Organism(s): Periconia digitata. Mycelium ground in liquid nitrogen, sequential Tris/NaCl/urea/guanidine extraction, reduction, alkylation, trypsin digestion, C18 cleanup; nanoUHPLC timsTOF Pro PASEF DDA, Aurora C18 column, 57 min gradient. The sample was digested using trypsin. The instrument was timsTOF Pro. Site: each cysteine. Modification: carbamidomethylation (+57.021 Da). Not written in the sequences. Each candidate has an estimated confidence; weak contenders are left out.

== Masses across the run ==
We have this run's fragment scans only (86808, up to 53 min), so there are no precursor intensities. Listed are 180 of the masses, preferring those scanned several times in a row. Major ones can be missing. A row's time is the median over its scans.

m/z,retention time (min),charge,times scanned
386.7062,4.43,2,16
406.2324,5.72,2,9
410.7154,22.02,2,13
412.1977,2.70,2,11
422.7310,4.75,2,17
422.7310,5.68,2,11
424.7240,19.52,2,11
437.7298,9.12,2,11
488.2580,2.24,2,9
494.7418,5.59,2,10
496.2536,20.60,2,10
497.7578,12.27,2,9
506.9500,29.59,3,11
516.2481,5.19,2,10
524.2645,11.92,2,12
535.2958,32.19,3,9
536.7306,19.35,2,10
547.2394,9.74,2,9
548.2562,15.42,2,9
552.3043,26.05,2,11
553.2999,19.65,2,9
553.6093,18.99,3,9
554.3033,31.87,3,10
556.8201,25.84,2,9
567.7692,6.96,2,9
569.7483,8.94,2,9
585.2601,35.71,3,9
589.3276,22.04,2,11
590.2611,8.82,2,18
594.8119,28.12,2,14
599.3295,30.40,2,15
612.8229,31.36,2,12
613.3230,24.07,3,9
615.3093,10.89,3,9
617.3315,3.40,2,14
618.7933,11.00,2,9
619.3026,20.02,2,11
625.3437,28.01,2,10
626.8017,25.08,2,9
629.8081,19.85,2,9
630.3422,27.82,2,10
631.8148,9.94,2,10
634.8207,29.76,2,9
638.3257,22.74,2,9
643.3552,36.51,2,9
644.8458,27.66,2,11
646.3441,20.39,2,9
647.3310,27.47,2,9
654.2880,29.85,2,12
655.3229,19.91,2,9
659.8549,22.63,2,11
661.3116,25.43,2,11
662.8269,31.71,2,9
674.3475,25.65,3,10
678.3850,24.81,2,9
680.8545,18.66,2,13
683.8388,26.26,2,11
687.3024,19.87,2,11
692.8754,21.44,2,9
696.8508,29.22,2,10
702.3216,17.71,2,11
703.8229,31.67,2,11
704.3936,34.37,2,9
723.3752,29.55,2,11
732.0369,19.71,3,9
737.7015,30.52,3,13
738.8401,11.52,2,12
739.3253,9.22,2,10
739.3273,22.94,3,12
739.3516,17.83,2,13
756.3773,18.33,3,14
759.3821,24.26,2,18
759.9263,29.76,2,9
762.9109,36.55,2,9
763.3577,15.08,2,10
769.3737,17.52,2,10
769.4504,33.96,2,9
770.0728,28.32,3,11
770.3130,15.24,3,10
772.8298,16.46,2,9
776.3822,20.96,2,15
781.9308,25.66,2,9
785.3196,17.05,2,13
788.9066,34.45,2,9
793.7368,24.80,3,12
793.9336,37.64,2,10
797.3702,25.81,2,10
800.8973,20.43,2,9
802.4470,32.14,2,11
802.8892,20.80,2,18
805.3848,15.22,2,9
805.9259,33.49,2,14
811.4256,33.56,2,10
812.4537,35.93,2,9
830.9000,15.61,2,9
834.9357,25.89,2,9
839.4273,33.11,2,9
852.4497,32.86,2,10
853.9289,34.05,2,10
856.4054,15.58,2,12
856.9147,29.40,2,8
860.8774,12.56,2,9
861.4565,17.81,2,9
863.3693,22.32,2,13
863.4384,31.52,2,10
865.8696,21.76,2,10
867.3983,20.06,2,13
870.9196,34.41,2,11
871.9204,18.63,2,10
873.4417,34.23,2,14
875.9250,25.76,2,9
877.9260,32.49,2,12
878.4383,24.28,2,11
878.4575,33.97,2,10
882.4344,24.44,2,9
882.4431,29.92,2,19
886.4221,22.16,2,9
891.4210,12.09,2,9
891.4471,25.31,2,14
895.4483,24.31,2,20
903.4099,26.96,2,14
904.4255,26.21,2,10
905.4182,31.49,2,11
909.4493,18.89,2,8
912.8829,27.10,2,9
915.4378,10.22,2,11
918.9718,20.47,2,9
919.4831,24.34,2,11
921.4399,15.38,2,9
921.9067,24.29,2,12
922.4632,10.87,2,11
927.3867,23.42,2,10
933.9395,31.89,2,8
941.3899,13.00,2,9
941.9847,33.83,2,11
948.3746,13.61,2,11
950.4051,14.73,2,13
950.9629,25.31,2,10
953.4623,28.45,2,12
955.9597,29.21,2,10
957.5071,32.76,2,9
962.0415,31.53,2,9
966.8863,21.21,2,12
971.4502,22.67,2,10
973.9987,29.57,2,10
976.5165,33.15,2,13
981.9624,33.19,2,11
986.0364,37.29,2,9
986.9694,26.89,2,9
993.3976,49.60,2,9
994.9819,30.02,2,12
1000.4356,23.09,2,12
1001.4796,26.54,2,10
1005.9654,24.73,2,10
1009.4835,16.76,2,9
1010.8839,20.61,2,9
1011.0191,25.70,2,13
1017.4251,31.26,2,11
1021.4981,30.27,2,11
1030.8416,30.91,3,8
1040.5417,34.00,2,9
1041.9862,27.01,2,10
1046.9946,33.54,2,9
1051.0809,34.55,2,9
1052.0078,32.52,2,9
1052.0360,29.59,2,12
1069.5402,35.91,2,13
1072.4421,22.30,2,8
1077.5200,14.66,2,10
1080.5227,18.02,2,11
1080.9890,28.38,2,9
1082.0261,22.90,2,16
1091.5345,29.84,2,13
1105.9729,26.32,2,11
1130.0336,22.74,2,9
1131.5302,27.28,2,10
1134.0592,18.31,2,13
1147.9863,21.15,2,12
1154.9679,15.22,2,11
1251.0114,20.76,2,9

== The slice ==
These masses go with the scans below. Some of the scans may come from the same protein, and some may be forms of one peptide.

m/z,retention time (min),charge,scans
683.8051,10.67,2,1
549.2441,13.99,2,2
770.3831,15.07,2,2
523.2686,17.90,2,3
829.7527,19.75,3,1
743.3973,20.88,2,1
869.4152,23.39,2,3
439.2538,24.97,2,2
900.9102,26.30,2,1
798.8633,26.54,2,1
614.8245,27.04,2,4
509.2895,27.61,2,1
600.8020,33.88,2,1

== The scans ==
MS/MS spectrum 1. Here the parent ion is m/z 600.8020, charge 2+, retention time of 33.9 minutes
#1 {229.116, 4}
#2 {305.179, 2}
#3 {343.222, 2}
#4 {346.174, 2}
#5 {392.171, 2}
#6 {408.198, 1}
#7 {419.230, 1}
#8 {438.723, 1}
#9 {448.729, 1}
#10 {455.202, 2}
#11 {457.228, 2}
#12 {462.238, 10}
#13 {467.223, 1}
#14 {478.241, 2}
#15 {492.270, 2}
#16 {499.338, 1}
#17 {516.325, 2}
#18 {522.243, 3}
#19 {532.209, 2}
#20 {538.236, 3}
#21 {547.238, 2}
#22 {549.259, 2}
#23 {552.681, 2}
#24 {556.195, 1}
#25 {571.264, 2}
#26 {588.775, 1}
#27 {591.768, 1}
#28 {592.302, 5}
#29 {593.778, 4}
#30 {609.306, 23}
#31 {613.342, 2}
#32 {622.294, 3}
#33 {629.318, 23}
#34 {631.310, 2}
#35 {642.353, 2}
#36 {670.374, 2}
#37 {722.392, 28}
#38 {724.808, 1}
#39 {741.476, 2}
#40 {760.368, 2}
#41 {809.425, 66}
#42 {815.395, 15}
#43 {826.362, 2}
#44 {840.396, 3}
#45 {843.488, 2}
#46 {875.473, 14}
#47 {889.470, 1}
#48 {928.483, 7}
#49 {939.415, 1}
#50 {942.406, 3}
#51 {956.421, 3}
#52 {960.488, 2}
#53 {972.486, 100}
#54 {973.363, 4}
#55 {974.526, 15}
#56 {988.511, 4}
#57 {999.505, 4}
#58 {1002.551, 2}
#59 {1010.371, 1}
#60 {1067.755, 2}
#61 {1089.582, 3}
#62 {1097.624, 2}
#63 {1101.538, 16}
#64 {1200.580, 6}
Best match: VEYSLFWTR [very strong]
Annotated peaks:
#1 {229.116, 4} b2
#2 {305.179, 2} unassigned
#3 {343.222, 2} unassigned
#4 {346.174, 2} unassigned
#5 {392.171, 2} b3
#6 {408.198, 1} unassigned
#7 {419.230, 1} unassigned
#8 {438.723, 1} unassigned
#9 {448.729, 1} unassigned
#10 {455.202, 2} unassigned
#11 {457.228, 2} unassigned
#12 {462.238, 10} y3
#13 {467.223, 1} unassigned
#14 {478.241, 2} y7-NH3++
#15 {492.270, 2} unassigned
#16 {499.338, 1} unassigned
#17 {516.325, 2} unassigned
#18 {522.243, 3} unassigned
#19 {532.209, 2} unassigned
#20 {538.236, 3} unassigned
#21 {547.238, 2} unassigned
#22 {549.259, 2} unassigned
#23 {552.681, 2} unassigned
#24 {556.195, 1} unassigned
#25 {571.264, 2} unassigned
#26 {588.775, 1} unassigned
#27 {591.768, 1} unassigned
#28 {592.302, 5} b5
#29 {593.778, 4} unassigned
#30 {609.306, 23} y4
#31 {613.342, 2} unassigned
#32 {622.294, 3} unassigned
#33 {629.318, 23} unassigned
#34 {631.310, 2} unassigned
#35 {642.353, 2} unassigned
#36 {670.374, 2} unassigned
#37 {722.392, 28} y5
#38 {724.808, 1} unassigned
#39 {741.476, 2} unassigned
#40 {760.368, 2} unassigned
#41 {809.425, 66} y6
#42 {815.395, 15} unassigned
#43 {826.362, 2} unassigned
#44 {840.396, 3} unassigned
#45 {843.488, 2} unassigned
#46 {875.473, 14} unassigned
#47 {889.470, 1} unassigned
#48 {928.483, 7} unassigned
#49 {939.415, 1} unassigned
#50 {942.406, 3} unassigned
#51 {956.421, 3} unassigned
#52 {960.488, 2} unassigned
#53 {972.486, 100} y7
#54 {973.363, 4} unassigned
#55 {974.526, 15} unassigned
#56 {988.511, 4} unassigned
#57 {999.505, 4} unassigned
#58 {1002.551, 2} unassigned
#59 {1010.371, 1} unassigned
#60 {1067.755, 2} unassigned
#61 {1089.582, 3} unassigned
#62 {1097.624, 2} unassigned
#63 {1101.538, 16} y8
#64 {1200.580, 6} unassigned

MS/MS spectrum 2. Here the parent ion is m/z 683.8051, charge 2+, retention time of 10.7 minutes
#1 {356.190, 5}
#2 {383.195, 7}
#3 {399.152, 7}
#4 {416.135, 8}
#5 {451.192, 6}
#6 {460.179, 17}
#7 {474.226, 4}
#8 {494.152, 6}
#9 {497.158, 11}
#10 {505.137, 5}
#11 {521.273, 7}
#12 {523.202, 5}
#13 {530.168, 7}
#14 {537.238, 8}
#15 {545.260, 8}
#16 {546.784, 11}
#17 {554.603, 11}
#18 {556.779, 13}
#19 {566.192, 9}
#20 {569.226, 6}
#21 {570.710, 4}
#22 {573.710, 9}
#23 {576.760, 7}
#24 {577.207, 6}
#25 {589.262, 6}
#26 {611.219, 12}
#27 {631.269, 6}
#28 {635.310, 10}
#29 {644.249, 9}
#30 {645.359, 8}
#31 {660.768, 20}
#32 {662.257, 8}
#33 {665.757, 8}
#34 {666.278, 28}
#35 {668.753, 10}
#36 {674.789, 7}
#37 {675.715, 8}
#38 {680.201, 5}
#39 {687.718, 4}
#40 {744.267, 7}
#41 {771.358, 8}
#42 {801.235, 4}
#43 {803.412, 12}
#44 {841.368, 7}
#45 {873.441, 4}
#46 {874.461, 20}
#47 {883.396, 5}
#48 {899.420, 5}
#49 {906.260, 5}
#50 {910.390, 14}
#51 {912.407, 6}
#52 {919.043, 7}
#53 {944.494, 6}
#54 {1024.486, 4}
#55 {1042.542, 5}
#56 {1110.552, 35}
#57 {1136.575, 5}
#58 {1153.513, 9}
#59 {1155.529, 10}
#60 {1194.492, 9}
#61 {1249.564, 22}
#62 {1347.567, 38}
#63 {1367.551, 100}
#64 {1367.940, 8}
Best match: unknown

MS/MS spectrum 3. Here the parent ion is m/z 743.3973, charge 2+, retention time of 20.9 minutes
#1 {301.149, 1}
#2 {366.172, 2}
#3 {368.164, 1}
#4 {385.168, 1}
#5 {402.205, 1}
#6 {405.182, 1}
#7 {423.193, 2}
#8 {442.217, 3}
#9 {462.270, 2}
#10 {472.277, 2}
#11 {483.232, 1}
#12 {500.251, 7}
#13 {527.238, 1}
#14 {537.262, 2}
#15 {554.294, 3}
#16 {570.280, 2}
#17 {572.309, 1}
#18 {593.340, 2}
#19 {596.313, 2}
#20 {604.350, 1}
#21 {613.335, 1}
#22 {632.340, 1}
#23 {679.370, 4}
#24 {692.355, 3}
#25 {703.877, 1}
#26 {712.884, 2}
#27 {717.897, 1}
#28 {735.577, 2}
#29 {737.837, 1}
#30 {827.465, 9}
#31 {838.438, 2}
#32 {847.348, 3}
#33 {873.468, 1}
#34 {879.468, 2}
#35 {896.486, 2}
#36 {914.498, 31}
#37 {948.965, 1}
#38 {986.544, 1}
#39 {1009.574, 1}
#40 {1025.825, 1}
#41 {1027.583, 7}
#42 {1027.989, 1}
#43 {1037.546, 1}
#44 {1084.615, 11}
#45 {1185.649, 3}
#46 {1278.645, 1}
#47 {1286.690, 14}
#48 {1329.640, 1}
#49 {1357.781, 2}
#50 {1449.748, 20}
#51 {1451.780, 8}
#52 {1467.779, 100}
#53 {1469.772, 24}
Best match: QATTGISTLISHTR [very strong]
Annotated peaks:
#1 {301.149, 1} b3
#2 {366.172, 2} unassigned
#3 {368.164, 1} unassigned
#4 {385.168, 1} b4-NH3
#5 {402.205, 1} unassigned
#6 {405.182, 1} unassigned
#7 {423.193, 2} unassigned
#8 {442.217, 3} unassigned
#9 {462.270, 2} unassigned
#10 {472.277, 2} unassigned
#11 {483.232, 1} y4-NH3
#12 {500.251, 7} y4
#13 {527.238, 1} unassigned
#14 {537.262, 2} unassigned
#15 {554.294, 3} b6-H2O
#16 {570.280, 2} unassigned
#17 {572.309, 1} b6
#18 {593.340, 2} y11++
#19 {596.313, 2} y5-NH3
#20 {604.350, 1} unassigned
#21 {613.335, 1} y5
#22 {632.340, 1} unassigned
#23 {679.370, 4} y13++
#24 {692.355, 3} unassigned
#25 {703.877, 1} unassigned
#26 {712.884, 2} unassigned
#27 {717.897, 1} unassigned
#28 {735.577, 2} unassigned
#29 {737.837, 1} unassigned
#30 {827.465, 9} y7
#31 {838.438, 2} unassigned
#32 {847.348, 3} unassigned
#33 {873.468, 1} b9
#34 {879.468, 2} unassigned
#35 {896.486, 2} y8-H2O
#36 {914.498, 31} y8
#37 {948.965, 1} unassigned
#38 {986.544, 1} b10
#39 {1009.574, 1} y9-H2O
#40 {1025.825, 1} unassigned
#41 {1027.583, 7} y9
#42 {1027.989, 1} unassigned
#43 {1037.546, 1} unassigned
#44 {1084.615, 11} y10
#45 {1185.649, 3} y11
#46 {1278.645, 1} unassigned
#47 {1286.690, 14} y12
#48 {1329.640, 1} unassigned
#49 {1357.781, 2} unassigned
#50 {1449.748, 20} unassigned
#51 {1451.780, 8} unassigned
#52 {1467.779, 100} unassigned
#53 {1469.772, 24} unassigned

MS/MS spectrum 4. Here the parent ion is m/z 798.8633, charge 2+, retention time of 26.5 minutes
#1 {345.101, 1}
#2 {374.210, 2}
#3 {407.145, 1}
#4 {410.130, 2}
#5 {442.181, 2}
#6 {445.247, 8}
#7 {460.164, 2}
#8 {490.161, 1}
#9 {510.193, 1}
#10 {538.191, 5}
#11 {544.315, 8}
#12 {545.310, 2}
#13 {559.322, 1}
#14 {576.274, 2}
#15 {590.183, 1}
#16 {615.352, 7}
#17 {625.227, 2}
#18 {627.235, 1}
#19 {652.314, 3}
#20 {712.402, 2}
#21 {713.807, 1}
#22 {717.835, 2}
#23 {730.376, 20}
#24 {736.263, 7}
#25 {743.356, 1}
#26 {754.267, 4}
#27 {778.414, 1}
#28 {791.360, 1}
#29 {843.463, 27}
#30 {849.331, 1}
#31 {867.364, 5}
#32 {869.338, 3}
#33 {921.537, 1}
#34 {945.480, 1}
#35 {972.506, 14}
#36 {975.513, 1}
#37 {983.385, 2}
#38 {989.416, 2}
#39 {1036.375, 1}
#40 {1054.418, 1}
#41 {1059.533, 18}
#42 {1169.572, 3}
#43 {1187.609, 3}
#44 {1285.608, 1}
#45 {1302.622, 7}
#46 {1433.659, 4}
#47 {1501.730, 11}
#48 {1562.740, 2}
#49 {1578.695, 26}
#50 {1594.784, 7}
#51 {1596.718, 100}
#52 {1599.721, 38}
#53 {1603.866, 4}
Best match: YMDQSEIDAVAQAR [very strong]
Annotated peaks:
#1 {345.101, 1} unassigned
#2 {374.210, 2} y3
#3 {407.145, 1} unassigned
#4 {410.130, 2} b3
#5 {442.181, 2} unassigned
#6 {445.247, 8} y4
#7 {460.164, 2} int. DQSE
#8 {490.161, 1} unassigned
#9 {510.193, 1} unassigned
#10 {538.191, 5} b4
#11 {544.315, 8} y5
#12 {545.310, 2} unassigned
#13 {559.322, 1} unassigned
#14 {576.274, 2} unassigned
#15 {590.183, 1} unassigned
#16 {615.352, 7} y6
#17 {625.227, 2} b5
#18 {627.235, 1} unassigned
#19 {652.314, 3} unassigned
#20 {712.402, 2} unassigned
#21 {713.807, 1} unassigned
#22 {717.835, 2} unassigned
#23 {730.376, 20} y7
#24 {736.263, 7} b6-H2O
#25 {743.356, 1} unassigned
#26 {754.267, 4} b6
#27 {778.414, 1} unassigned
#28 {791.360, 1} unassigned
#29 {843.463, 27} y8
#30 {849.331, 1} b7-H2O
#31 {867.364, 5} b7
#32 {869.338, 3} unassigned
#33 {921.537, 1} unassigned
#34 {945.480, 1} unassigned
#35 {972.506, 14} y9
#36 {975.513, 1} unassigned
#37 {983.385, 2} unassigned
#38 {989.416, 2} unassigned
#39 {1036.375, 1} b9-NH3
#40 {1054.418, 1} unassigned
#41 {1059.533, 18} y10
#42 {1169.572, 3} y11-H2O
#43 {1187.609, 3} y11
#44 {1285.608, 1} y12-NH3
#45 {1302.622, 7} y12
#46 {1433.659, 4} y13
#47 {1501.730, 11} unassigned
#48 {1562.740, 2} unassigned
#49 {1578.695, 26} unassigned
#50 {1594.784, 7} unassigned
#51 {1596.718, 100} precursor
#52 {1599.721, 38} unassigned
#53 {1603.866, 4} unassigned

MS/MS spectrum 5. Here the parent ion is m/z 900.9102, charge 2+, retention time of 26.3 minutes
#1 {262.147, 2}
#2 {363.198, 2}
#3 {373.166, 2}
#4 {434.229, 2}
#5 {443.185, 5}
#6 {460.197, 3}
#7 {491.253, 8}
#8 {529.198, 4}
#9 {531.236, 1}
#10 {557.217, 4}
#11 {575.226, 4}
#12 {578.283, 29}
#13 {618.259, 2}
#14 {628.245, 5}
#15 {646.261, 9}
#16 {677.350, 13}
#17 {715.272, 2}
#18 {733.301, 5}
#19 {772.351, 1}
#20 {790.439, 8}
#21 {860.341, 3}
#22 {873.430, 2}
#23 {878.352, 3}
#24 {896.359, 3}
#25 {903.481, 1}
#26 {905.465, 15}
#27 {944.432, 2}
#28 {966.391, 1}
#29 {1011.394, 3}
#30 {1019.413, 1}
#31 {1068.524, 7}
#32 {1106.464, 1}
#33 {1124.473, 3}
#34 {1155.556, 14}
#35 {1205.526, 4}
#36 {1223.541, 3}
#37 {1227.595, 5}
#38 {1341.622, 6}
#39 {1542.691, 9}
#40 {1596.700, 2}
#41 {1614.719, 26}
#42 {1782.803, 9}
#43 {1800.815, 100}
Best match: SVADSDASYDLVSGATSR [very strong]
Annotated peaks:
#1 {262.147, 2} y2
#2 {363.198, 2} y3
#3 {373.166, 2} b4
#4 {434.229, 2} y4
#5 {443.185, 5} unassigned
#6 {460.197, 3} b5
#7 {491.253, 8} y5
#8 {529.198, 4} unassigned
#9 {531.236, 1} unassigned
#10 {557.217, 4} b6-H2O
#11 {575.226, 4} b6
#12 {578.283, 29} y6
#13 {618.259, 2} unassigned
#14 {628.245, 5} b7-H2O
#15 {646.261, 9} b7
#16 {677.350, 13} y7
#17 {715.272, 2} b8-H2O
#18 {733.301, 5} b8
#19 {772.351, 1} y15++
#20 {790.439, 8} y8
#21 {860.341, 3} unassigned
#22 {873.430, 2} unassigned
#23 {878.352, 3} b9-H2O
#24 {896.359, 3} b9
#25 {903.481, 1} unassigned
#26 {905.465, 15} y9
#27 {944.432, 2} unassigned
#28 {966.391, 1} unassigned
#29 {1011.394, 3} b10
#30 {1019.413, 1} unassigned
#31 {1068.524, 7} y10
#32 {1106.464, 1} b11-H2O
#33 {1124.473, 3} b11
#34 {1155.556, 14} y11
#35 {1205.526, 4} b12-H2O
#36 {1223.541, 3} b12
#37 {1227.595, 5} unassigned
#38 {1341.622, 6} y13
#39 {1542.691, 9} unassigned
#40 {1596.700, 2} y16-H2O
#41 {1614.719, 26} y16
#42 {1782.803, 9} unassigned
#43 {1800.815, 100} precursor

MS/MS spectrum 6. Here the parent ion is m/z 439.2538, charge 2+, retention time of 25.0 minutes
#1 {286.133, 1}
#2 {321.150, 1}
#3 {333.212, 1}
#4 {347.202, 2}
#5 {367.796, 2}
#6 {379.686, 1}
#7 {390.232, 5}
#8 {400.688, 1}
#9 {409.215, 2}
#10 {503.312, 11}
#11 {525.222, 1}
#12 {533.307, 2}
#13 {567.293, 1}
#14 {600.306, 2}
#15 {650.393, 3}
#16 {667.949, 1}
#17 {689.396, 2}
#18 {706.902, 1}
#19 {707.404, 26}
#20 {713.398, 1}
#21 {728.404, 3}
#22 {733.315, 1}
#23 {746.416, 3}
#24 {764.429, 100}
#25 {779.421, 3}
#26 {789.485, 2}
Best match: LGGFLGSVK [very strong]
Annotated peaks:
#1 {286.133, 1} unassigned
#2 {321.150, 1} unassigned
#3 {333.212, 1} y3
#4 {347.202, 2} unassigned
#5 {367.796, 2} unassigned
#6 {379.686, 1} unassigned
#7 {390.232, 5} y4
#8 {400.688, 1} unassigned
#9 {409.215, 2} unassigned
#10 {503.312, 11} y5
#11 {525.222, 1} unassigned
#12 {533.307, 2} unassigned
#13 {567.293, 1} unassigned
#14 {600.306, 2} unassigned
#15 {650.393, 3} y6
#16 {667.949, 1} unassigned
#17 {689.396, 2} y7-H2O
#18 {706.902, 1} unassigned
#19 {707.404, 26} y7
#20 {713.398, 1} b8-H2O
#21 {728.404, 3} unassigned
#22 {733.315, 1} unassigned
#23 {746.416, 3} y8-H2O
#24 {764.429, 100} y8
#25 {779.421, 3} unassigned
#26 {789.485, 2} unassigned

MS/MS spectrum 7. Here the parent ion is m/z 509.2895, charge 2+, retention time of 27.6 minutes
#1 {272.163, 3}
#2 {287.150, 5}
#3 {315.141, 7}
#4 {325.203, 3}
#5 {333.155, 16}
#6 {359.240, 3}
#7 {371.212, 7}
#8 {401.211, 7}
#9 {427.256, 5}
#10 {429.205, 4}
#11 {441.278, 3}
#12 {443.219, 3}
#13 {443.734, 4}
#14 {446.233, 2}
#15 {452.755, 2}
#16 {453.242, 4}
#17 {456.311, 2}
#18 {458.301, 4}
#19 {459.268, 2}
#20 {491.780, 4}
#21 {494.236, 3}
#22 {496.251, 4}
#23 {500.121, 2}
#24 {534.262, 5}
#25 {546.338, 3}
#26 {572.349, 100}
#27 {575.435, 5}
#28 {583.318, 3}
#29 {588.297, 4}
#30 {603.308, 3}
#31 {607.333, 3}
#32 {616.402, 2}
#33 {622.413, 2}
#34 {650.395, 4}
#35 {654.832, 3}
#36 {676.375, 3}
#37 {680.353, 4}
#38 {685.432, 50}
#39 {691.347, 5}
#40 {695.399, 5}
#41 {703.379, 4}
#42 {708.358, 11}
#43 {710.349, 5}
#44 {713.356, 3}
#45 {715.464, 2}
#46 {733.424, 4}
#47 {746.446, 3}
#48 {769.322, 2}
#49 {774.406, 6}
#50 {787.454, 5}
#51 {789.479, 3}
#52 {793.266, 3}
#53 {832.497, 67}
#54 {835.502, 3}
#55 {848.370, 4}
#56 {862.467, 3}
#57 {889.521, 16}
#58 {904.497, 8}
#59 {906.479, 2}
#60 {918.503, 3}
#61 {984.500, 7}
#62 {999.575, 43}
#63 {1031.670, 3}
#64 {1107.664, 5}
Best match: QGFIGGVALR [very strong]
Annotated peaks:
#1 {272.163, 3} unassigned
#2 {287.150, 5} unassigned
#3 {315.141, 7} b3-H2O
#4 {325.203, 3} unassigned
#5 {333.155, 16} b3
#6 {359.240, 3} y3
#7 {371.212, 7} unassigned
#8 {401.211, 7} unassigned
#9 {427.256, 5} unassigned
#10 {429.205, 4} b4-NH3
#11 {441.278, 3} y4-NH3
#12 {443.219, 3} unassigned
#13 {443.734, 4} unassigned
#14 {446.233, 2} b4
#15 {452.755, 2} unassigned
#16 {453.242, 4} unassigned
#17 {456.311, 2} unassigned
#18 {458.301, 4} y4
#19 {459.268, 2} unassigned
#20 {491.780, 4} unassigned
#21 {494.236, 3} unassigned
#22 {496.251, 4} unassigned
#23 {500.121, 2} unassigned
#24 {534.262, 5} unassigned
#25 {546.338, 3} unassigned
#26 {572.349, 100} y6
#27 {575.435, 5} unassigned
#28 {583.318, 3} unassigned
#29 {588.297, 4} unassigned
#30 {603.308, 3} unassigned
#31 {607.333, 3} unassigned
#32 {616.402, 2} unassigned
#33 {622.413, 2} unassigned
#34 {650.395, 4} unassigned
#35 {654.832, 3} unassigned
#36 {676.375, 3} unassigned
#37 {680.353, 4} unassigned
#38 {685.432, 50} y7
#39 {691.347, 5} unassigned
#40 {695.399, 5} unassigned
#41 {703.379, 4} unassigned
#42 {708.358, 11} unassigned
#43 {710.349, 5} unassigned
#44 {713.356, 3} b8-NH3
#45 {715.464, 2} unassigned
#46 {733.424, 4} unassigned
#47 {746.446, 3} unassigned
#48 {769.322, 2} unassigned
#49 {774.406, 6} unassigned
#50 {787.454, 5} unassigned
#51 {789.479, 3} unassigned
#52 {793.266, 3} unassigned
#53 {832.497, 67} y8
#54 {835.502, 3} unassigned
#55 {848.370, 4} unassigned
#56 {862.467, 3} unassigned
#57 {889.521, 16} y9
#58 {904.497, 8} unassigned
#59 {906.479, 2} unassigned
#60 {918.503, 3} unassigned
#61 {984.500, 7} unassigned
#62 {999.575, 43} unassigned
#63 {1031.670, 3} unassigned
#64 {1107.664, 5} unassigned

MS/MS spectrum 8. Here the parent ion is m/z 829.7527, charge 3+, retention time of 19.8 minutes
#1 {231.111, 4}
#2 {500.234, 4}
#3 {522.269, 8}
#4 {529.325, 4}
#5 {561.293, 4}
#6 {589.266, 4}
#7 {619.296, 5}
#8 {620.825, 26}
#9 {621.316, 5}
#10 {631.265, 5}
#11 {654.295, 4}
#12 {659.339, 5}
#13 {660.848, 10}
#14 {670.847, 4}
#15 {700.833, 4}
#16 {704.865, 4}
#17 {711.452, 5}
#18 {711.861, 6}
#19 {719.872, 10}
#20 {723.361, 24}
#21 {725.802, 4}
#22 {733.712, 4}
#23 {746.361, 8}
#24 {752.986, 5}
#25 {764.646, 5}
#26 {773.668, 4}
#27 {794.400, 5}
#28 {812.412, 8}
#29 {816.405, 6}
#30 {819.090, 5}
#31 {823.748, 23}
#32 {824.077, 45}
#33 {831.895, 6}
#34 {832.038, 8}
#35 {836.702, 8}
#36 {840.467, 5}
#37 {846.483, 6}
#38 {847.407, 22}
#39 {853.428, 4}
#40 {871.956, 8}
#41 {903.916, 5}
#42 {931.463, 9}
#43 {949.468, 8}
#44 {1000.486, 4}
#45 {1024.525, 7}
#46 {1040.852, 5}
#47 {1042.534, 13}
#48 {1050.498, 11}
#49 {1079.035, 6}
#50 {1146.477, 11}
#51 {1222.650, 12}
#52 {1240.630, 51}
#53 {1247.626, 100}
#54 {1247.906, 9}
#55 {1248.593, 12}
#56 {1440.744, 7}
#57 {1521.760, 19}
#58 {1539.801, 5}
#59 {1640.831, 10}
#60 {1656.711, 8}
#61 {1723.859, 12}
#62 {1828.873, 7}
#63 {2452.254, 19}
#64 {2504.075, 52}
Best match: ETLKPISSDAPTPTTTTSPSAADAK [strong]
Annotated peaks:
#1 {231.111, 4} unassigned
#2 {500.234, 4} int. PISSD
#3 {522.269, 8} unassigned
#4 {529.325, 4} unassigned
#5 {561.293, 4} b11-H2O++
#6 {589.266, 4} unassigned
#7 {619.296, 5} unassigned
#8 {620.825, 26} b12++
#9 {621.316, 5} unassigned
#10 {631.265, 5} unassigned
#11 {654.295, 4} unassigned
#12 {659.339, 5} y7
#13 {660.848, 10} b13-NH3++
#14 {670.847, 4} unassigned
#15 {700.833, 4} unassigned
#16 {704.865, 4} unassigned
#17 {711.452, 5} unassigned
#18 {711.861, 6} unassigned
#19 {719.872, 10} b14++
#20 {723.361, 24} y15++
#21 {725.802, 4} unassigned
#22 {733.712, 4} unassigned
#23 {746.361, 8} y8
#24 {752.986, 5} unassigned
#25 {764.646, 5} unassigned
#26 {773.668, 4} unassigned
#27 {794.400, 5} unassigned
#28 {812.412, 8} b16-NH3++
#29 {816.405, 6} y17++
#30 {819.090, 5} unassigned
#31 {823.748, 23} precursor-H2O+++
#32 {824.077, 45} precursor-NH3+++
#33 {831.895, 6} unassigned
#34 {832.038, 8} unassigned
#35 {836.702, 8} unassigned
#36 {840.467, 5} unassigned
#37 {846.483, 6} unassigned
#38 {847.407, 22} y9
#39 {853.428, 4} unassigned
#40 {871.956, 8} unassigned
#41 {903.916, 5} unassigned
#42 {931.463, 9} unassigned
#43 {949.468, 8} unassigned
#44 {1000.486, 4} unassigned
#45 {1024.525, 7} b10-H2O
#46 {1040.852, 5} unassigned
#47 {1042.534, 13} b10
#48 {1050.498, 11} unassigned
#49 {1079.035, 6} unassigned
#50 {1146.477, 11} unassigned
#51 {1222.650, 12} b12-H2O
#52 {1240.630, 51} b12
#53 {1247.626, 100} y13
#54 {1247.906, 9} unassigned
#55 {1248.593, 12} unassigned
#56 {1440.744, 7} unassigned
#57 {1521.760, 19} b15-H2O
#58 {1539.801, 5} b15
#59 {1640.831, 10} b16
#60 {1656.711, 8} unassigned
#61 {1723.859, 12} b17-H2O
#62 {1828.873, 7} unassigned
#63 {2452.254, 19} unassigned
#64 {2504.075, 52} unassigned

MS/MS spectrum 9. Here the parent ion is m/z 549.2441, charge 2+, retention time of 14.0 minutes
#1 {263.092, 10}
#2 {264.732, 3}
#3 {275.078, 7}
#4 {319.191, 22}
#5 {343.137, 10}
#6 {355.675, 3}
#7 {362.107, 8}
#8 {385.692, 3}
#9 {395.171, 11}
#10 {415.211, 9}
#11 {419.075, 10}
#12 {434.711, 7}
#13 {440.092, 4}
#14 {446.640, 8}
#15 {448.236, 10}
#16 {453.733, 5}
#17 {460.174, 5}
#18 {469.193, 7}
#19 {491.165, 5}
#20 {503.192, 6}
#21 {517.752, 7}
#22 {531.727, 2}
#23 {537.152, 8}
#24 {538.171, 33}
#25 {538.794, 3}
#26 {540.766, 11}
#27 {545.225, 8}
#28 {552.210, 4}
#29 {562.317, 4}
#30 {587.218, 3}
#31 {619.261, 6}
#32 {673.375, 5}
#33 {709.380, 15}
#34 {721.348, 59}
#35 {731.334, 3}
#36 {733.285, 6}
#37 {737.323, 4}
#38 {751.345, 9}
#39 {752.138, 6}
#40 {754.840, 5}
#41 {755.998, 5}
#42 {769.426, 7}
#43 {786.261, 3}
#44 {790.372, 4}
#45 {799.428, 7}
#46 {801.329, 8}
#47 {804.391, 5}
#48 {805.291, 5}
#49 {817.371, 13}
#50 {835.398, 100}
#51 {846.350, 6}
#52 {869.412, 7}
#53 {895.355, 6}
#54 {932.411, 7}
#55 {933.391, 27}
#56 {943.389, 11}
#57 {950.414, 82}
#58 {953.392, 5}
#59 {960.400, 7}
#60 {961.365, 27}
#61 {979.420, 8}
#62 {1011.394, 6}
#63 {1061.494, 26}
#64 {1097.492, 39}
Best match: unknown

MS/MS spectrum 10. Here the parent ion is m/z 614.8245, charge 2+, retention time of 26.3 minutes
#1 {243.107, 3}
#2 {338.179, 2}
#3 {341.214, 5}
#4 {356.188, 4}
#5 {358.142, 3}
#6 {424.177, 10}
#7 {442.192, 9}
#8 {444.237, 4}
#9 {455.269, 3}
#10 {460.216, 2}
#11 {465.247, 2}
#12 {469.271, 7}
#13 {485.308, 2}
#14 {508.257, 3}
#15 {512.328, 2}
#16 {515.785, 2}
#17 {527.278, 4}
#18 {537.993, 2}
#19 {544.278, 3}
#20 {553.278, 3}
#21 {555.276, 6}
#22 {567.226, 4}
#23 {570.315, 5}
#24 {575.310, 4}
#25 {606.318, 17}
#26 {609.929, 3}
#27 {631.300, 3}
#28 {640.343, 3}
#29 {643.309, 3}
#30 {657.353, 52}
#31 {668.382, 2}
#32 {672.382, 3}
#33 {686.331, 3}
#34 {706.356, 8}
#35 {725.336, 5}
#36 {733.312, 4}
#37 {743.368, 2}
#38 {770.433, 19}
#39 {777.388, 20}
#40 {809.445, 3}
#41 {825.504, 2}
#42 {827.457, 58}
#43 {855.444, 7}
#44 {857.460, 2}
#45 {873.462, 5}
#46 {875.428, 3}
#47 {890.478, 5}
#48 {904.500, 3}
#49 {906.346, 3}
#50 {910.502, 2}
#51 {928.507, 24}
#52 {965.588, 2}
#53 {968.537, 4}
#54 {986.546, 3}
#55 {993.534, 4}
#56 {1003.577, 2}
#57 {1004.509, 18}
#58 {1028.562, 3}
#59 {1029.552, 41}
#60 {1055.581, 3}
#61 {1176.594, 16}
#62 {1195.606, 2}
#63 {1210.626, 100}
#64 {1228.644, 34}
Compared with scan 3, this peptide measures about 257.15 Da lighter. The peaks in common include scan 3's b9 and b10. Moved by the same mass: scan 3's y4 to 243.107 (y2 here), y5 to 356.188 (y3 here), y7 to 570.315 (y5 here), y8 to 657.353 (y6 here), y9 to 770.433 (y7 here).
Best match: QATTGISTLISH [very strong]
Annotated peaks:
#1 {243.107, 3} y2
#2 {338.179, 2} y3-H2O
#3 {341.214, 5} unassigned
#4 {356.188, 4} y3
#5 {358.142, 3} unassigned
#6 {424.177, 10} unassigned
#7 {442.192, 9} b5-NH3
#8 {444.237, 4} unassigned
#9 {455.269, 3} unassigned
#10 {460.216, 2} unassigned
#11 {465.247, 2} unassigned
#12 {469.271, 7} y4
#13 {485.308, 2} unassigned
#14 {508.257, 3} unassigned
#15 {512.328, 2} unassigned
#16 {515.785, 2} unassigned
#17 {527.278, 4} unassigned
#18 {537.993, 2} unassigned
#19 {544.278, 3} unassigned
#20 {553.278, 3} unassigned
#21 {555.276, 6} b6-NH3
#22 {567.226, 4} unassigned
#23 {570.315, 5} y5
#24 {575.310, 4} unassigned
#25 {606.318, 17} precursor-NH3++
#26 {609.929, 3} unassigned
#27 {631.300, 3} unassigned
#28 {640.343, 3} unassigned
#29 {643.309, 3} unassigned
#30 {657.353, 52} y6
#31 {668.382, 2} unassigned
#32 {672.382, 3} unassigned
#33 {686.331, 3} unassigned
#34 {706.356, 8} unassigned
#35 {725.336, 5} unassigned
#36 {733.312, 4} unassigned
#37 {743.368, 2} unassigned
#38 {770.433, 19} y7
#39 {777.388, 20} unassigned
#40 {809.445, 3} y8-H2O
#41 {825.504, 2} unassigned
#42 {827.457, 58} y8
#43 {855.444, 7} b9-H2O
#44 {857.460, 2} unassigned
#45 {873.462, 5} b9
#46 {875.428, 3} unassigned
#47 {890.478, 5} unassigned
#48 {904.500, 3} unassigned
#49 {906.346, 3} unassigned
#50 {910.502, 2} y9-H2O
#51 {928.507, 24} y9
#52 {965.588, 2} unassigned
#53 {968.537, 4} b10-H2O
#54 {986.546, 3} b10
#55 {993.534, 4} unassigned
#56 {1003.577, 2} unassigned
#57 {1004.509, 18} unassigned
#58 {1028.562, 3} unassigned
#59 {1029.552, 41} y10
#60 {1055.581, 3} unassigned
#61 {1176.594, 16} unassigned
#62 {1195.606, 2} unassigned
#63 {1210.626, 100} unassigned
#64 {1228.644, 34} precursor

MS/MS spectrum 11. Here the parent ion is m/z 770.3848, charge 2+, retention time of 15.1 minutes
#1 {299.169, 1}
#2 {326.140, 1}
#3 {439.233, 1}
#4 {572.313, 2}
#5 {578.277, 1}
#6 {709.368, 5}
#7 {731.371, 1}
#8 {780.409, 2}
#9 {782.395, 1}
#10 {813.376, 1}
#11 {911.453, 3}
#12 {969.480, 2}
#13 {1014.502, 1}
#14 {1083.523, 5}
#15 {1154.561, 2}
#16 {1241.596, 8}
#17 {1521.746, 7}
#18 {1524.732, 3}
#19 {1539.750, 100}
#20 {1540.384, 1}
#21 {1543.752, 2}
Best match: NALSAATMAHNPSVR [very strong]
Annotated peaks:
#1 {299.169, 1} b3
#2 {326.140, 1} unassigned
#3 {439.233, 1} b5-H2O
#4 {572.313, 2} y5
#5 {578.277, 1} unassigned
#6 {709.368, 5} y6
#7 {731.371, 1} unassigned
#8 {780.409, 2} y7
#9 {782.395, 1} unassigned
#10 {813.376, 1} b9-H2O
#11 {911.453, 3} y8
#12 {969.480, 2} unassigned
#13 {1014.502, 1} unassigned
#14 {1083.523, 5} y10
#15 {1154.561, 2} y11
#16 {1241.596, 8} y12
#17 {1521.746, 7} unassigned
#18 {1524.732, 3} unassigned
#19 {1539.750, 100} precursor
#20 {1540.384, 1} unassigned
#21 {1543.752, 2} unassigned

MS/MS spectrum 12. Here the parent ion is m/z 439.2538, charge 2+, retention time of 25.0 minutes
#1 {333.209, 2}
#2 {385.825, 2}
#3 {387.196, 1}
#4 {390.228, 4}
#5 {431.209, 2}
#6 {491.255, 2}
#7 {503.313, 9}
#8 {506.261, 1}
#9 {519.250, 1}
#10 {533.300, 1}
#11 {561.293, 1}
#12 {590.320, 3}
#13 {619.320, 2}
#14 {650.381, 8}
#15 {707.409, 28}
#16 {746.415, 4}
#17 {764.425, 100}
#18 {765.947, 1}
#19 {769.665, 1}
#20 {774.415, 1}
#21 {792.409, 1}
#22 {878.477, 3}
The same precursor as scan 6 and at about the same time. The peaks in common include that scan's y3, y4, y5, y6, y7 and y8.
Best match: LGGFLGSVK [very strong]
Annotated peaks:
#1 {333.209, 2} y3
#2 {385.825, 2} unassigned
#3 {387.196, 1} unassigned
#4 {390.228, 4} y4
#5 {431.209, 2} unassigned
#6 {491.255, 2} unassigned
#7 {503.313, 9} y5
#8 {506.261, 1} unassigned
#9 {519.250, 1} unassigned
#10 {533.300, 1} unassigned
#11 {561.293, 1} unassigned
#12 {590.320, 3} unassigned
#13 {619.320, 2} unassigned
#14 {650.381, 8} y6
#15 {707.409, 28} y7
#16 {746.415, 4} y8-H2O
#17 {764.425, 100} y8
#18 {765.947, 1} unassigned
#19 {769.665, 1} unassigned
#20 {774.415, 1} unassigned
#21 {792.409, 1} unassigned
#22 {878.477, 3} unassigned

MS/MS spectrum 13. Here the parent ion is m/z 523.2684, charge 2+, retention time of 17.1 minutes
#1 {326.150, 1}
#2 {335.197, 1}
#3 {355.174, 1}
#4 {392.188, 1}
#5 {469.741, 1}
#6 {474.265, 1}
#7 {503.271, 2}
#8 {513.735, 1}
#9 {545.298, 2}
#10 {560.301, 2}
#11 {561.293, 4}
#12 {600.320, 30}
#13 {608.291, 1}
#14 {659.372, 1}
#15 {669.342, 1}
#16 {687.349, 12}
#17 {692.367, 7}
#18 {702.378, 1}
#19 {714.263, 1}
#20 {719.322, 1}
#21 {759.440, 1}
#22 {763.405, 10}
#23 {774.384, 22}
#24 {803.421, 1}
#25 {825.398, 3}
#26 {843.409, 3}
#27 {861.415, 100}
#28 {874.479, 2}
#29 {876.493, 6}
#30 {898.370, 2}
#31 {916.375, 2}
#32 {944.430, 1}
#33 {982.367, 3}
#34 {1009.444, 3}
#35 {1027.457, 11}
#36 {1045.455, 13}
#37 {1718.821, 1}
Best match: AISSSPWAAR [very strong]
Annotated peaks:
#1 {326.150, 1} unassigned
#2 {335.197, 1} unassigned
#3 {355.174, 1} int. PWA
#4 {392.188, 1} unassigned
#5 {469.741, 1} unassigned
#6 {474.265, 1} unassigned
#7 {503.271, 2} y4
#8 {513.735, 1} unassigned
#9 {545.298, 2} unassigned
#10 {560.301, 2} unassigned
#11 {561.293, 4} unassigned
#12 {600.320, 30} y5
#13 {608.291, 1} unassigned
#14 {659.372, 1} unassigned
#15 {669.342, 1} y6-H2O
#16 {687.349, 12} y6
#17 {692.367, 7} unassigned
#18 {702.378, 1} unassigned
#19 {714.263, 1} unassigned
#20 {719.322, 1} unassigned
#21 {759.440, 1} unassigned
#22 {763.405, 10} unassigned
#23 {774.384, 22} y7
#24 {803.421, 1} unassigned
#25 {825.398, 3} unassigned
#26 {843.409, 3} y8-H2O
#27 {861.415, 100} y8
#28 {874.479, 2} unassigned
#29 {876.493, 6} unassigned
#30 {898.370, 2} unassigned
#31 {916.375, 2} unassigned
#32 {944.430, 1} unassigned
#33 {982.367, 3} unassigned
#34 {1009.444, 3} unassigned
#35 {1027.457, 11} unassigned
#36 {1045.455, 13} unassigned
#37 {1718.821, 1} unassigned

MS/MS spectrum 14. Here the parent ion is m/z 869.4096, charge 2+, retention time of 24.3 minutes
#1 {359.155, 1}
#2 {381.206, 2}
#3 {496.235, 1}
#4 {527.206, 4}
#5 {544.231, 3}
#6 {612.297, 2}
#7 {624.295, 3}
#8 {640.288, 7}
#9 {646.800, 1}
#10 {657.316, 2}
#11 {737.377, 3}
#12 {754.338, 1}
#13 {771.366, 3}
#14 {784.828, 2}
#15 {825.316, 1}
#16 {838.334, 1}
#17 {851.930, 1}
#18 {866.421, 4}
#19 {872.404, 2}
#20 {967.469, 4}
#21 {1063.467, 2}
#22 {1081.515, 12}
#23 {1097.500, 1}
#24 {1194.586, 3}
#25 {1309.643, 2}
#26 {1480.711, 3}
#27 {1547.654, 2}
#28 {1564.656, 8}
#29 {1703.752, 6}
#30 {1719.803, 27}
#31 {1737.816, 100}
Best match: QETANINTEIQDAYK [very strong]
Annotated peaks:
#1 {359.155, 1} b3
#2 {381.206, 2} y3
#3 {496.235, 1} y4
#4 {527.206, 4} b5-NH3
#5 {544.231, 3} b5
#6 {612.297, 2} unassigned
#7 {624.295, 3} y5
#8 {640.288, 7} b6-NH3
#9 {646.800, 1} unassigned
#10 {657.316, 2} b6
#11 {737.377, 3} y6
#12 {754.338, 1} b7-NH3
#13 {771.366, 3} b7
#14 {784.828, 2} unassigned
#15 {825.316, 1} unassigned
#16 {838.334, 1} unassigned
#17 {851.930, 1} unassigned
#18 {866.421, 4} y7
#19 {872.404, 2} b8
#20 {967.469, 4} y8
#21 {1063.467, 2} unassigned
#22 {1081.515, 12} y9
#23 {1097.500, 1} b10-NH3
#24 {1194.586, 3} y10
#25 {1309.643, 2} unassigned
#26 {1480.711, 3} y13
#27 {1547.654, 2} unassigned
#28 {1564.656, 8} unassigned
#29 {1703.752, 6} unassigned
#30 {1719.803, 27} unassigned
#31 {1737.816, 100} precursor

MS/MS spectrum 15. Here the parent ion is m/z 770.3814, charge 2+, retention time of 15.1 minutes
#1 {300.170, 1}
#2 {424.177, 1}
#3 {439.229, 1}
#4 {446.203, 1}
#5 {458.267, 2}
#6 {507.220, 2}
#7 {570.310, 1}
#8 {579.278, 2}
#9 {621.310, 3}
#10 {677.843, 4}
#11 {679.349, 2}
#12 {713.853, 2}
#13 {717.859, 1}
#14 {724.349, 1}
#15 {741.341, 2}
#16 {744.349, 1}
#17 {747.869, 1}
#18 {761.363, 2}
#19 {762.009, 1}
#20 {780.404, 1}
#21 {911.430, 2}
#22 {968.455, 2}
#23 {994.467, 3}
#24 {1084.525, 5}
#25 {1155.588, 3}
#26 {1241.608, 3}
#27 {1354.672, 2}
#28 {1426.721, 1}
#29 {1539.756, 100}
Best match: NALSAATMAHNPSVR [strong]
Annotated peaks:
#1 {300.170, 1} unassigned
#2 {424.177, 1} unassigned
#3 {439.229, 1} b5-H2O
#4 {446.203, 1} unassigned
#5 {458.267, 2} y4
#6 {507.220, 2} unassigned
#7 {570.310, 1} unassigned
#8 {579.278, 2} unassigned
#9 {621.310, 3} y12++
#10 {677.843, 4} y13++
#11 {679.349, 2} unassigned
#12 {713.853, 2} unassigned
#13 {717.859, 1} unassigned
#14 {724.349, 1} unassigned
#15 {741.341, 2} unassigned
#16 {744.349, 1} unassigned
#17 {747.869, 1} unassigned
#18 {761.363, 2} precursor-H2O++
#19 {762.009, 1} unassigned
#20 {780.404, 1} y7
#21 {911.430, 2} y8
#22 {968.455, 2} b10
#23 {994.467, 3} y9-H2O
#24 {1084.525, 5} unassigned
#25 {1155.588, 3} unassigned
#26 {1241.608, 3} y12
#27 {1354.672, 2} y13
#28 {1426.721, 1} unassigned
#29 {1539.756, 100} precursor

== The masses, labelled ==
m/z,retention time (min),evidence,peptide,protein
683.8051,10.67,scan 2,unknown,-
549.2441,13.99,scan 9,unknown,-
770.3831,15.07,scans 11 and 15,NALSAATMAHNPSVR,Eisosome protein 1 (A0A9W4UV44)
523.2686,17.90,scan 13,AISSSPWAAR,BSD domain-containing protein (A0A9W4U937)
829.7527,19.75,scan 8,ETLKPISSDAPTPTTTTSPSAADAK,BSD domain-containing protein (A0A9W4U937)
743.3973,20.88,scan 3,QATTGISTLISHTR,BSD domain-containing protein (A0A9W4U937)
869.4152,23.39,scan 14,QETANINTEIQDAYK,BSD domain-containing protein (A0A9W4U937)
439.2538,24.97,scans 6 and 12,LGGFLGSVK,BSD domain-containing protein (A0A9W4U937)
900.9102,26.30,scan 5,SVADSDASYDLVSGATSR,BSD domain-containing protein (A0A9W4U937)
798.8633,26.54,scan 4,YMDQSEIDAVAQAR,Eisosome protein 1 (A0A9W4UV44)
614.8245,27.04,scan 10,QATTGISTLISH,BSD domain-containing protein (A0A9W4U937)
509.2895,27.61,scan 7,QGFIGGVALR,Eisosome protein 1 (A0A9W4UV44)
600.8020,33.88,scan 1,VEYSLFWTR,BSD domain-containing protein (A0A9W4U937)

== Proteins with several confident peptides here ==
- Scans 1, 3, 5, 6, 8, 10, 12, 13 and 14: 8 peptides of BSD domain-containing protein (PDIGIT_LOCUS4894, A0A9W4U937). These scans cover residues 115-148, 159-172, 359-367, 427-451 and 472-489 of its 512 residues.
- Scans 4, 7, 11 and 15: 3 peptides of Eisosome protein 1 (PDIGIT_LOCUS14683, A0A9W4UV44). These scans cover residues 246-260, 520-533 and 705-714 of its 826 residues.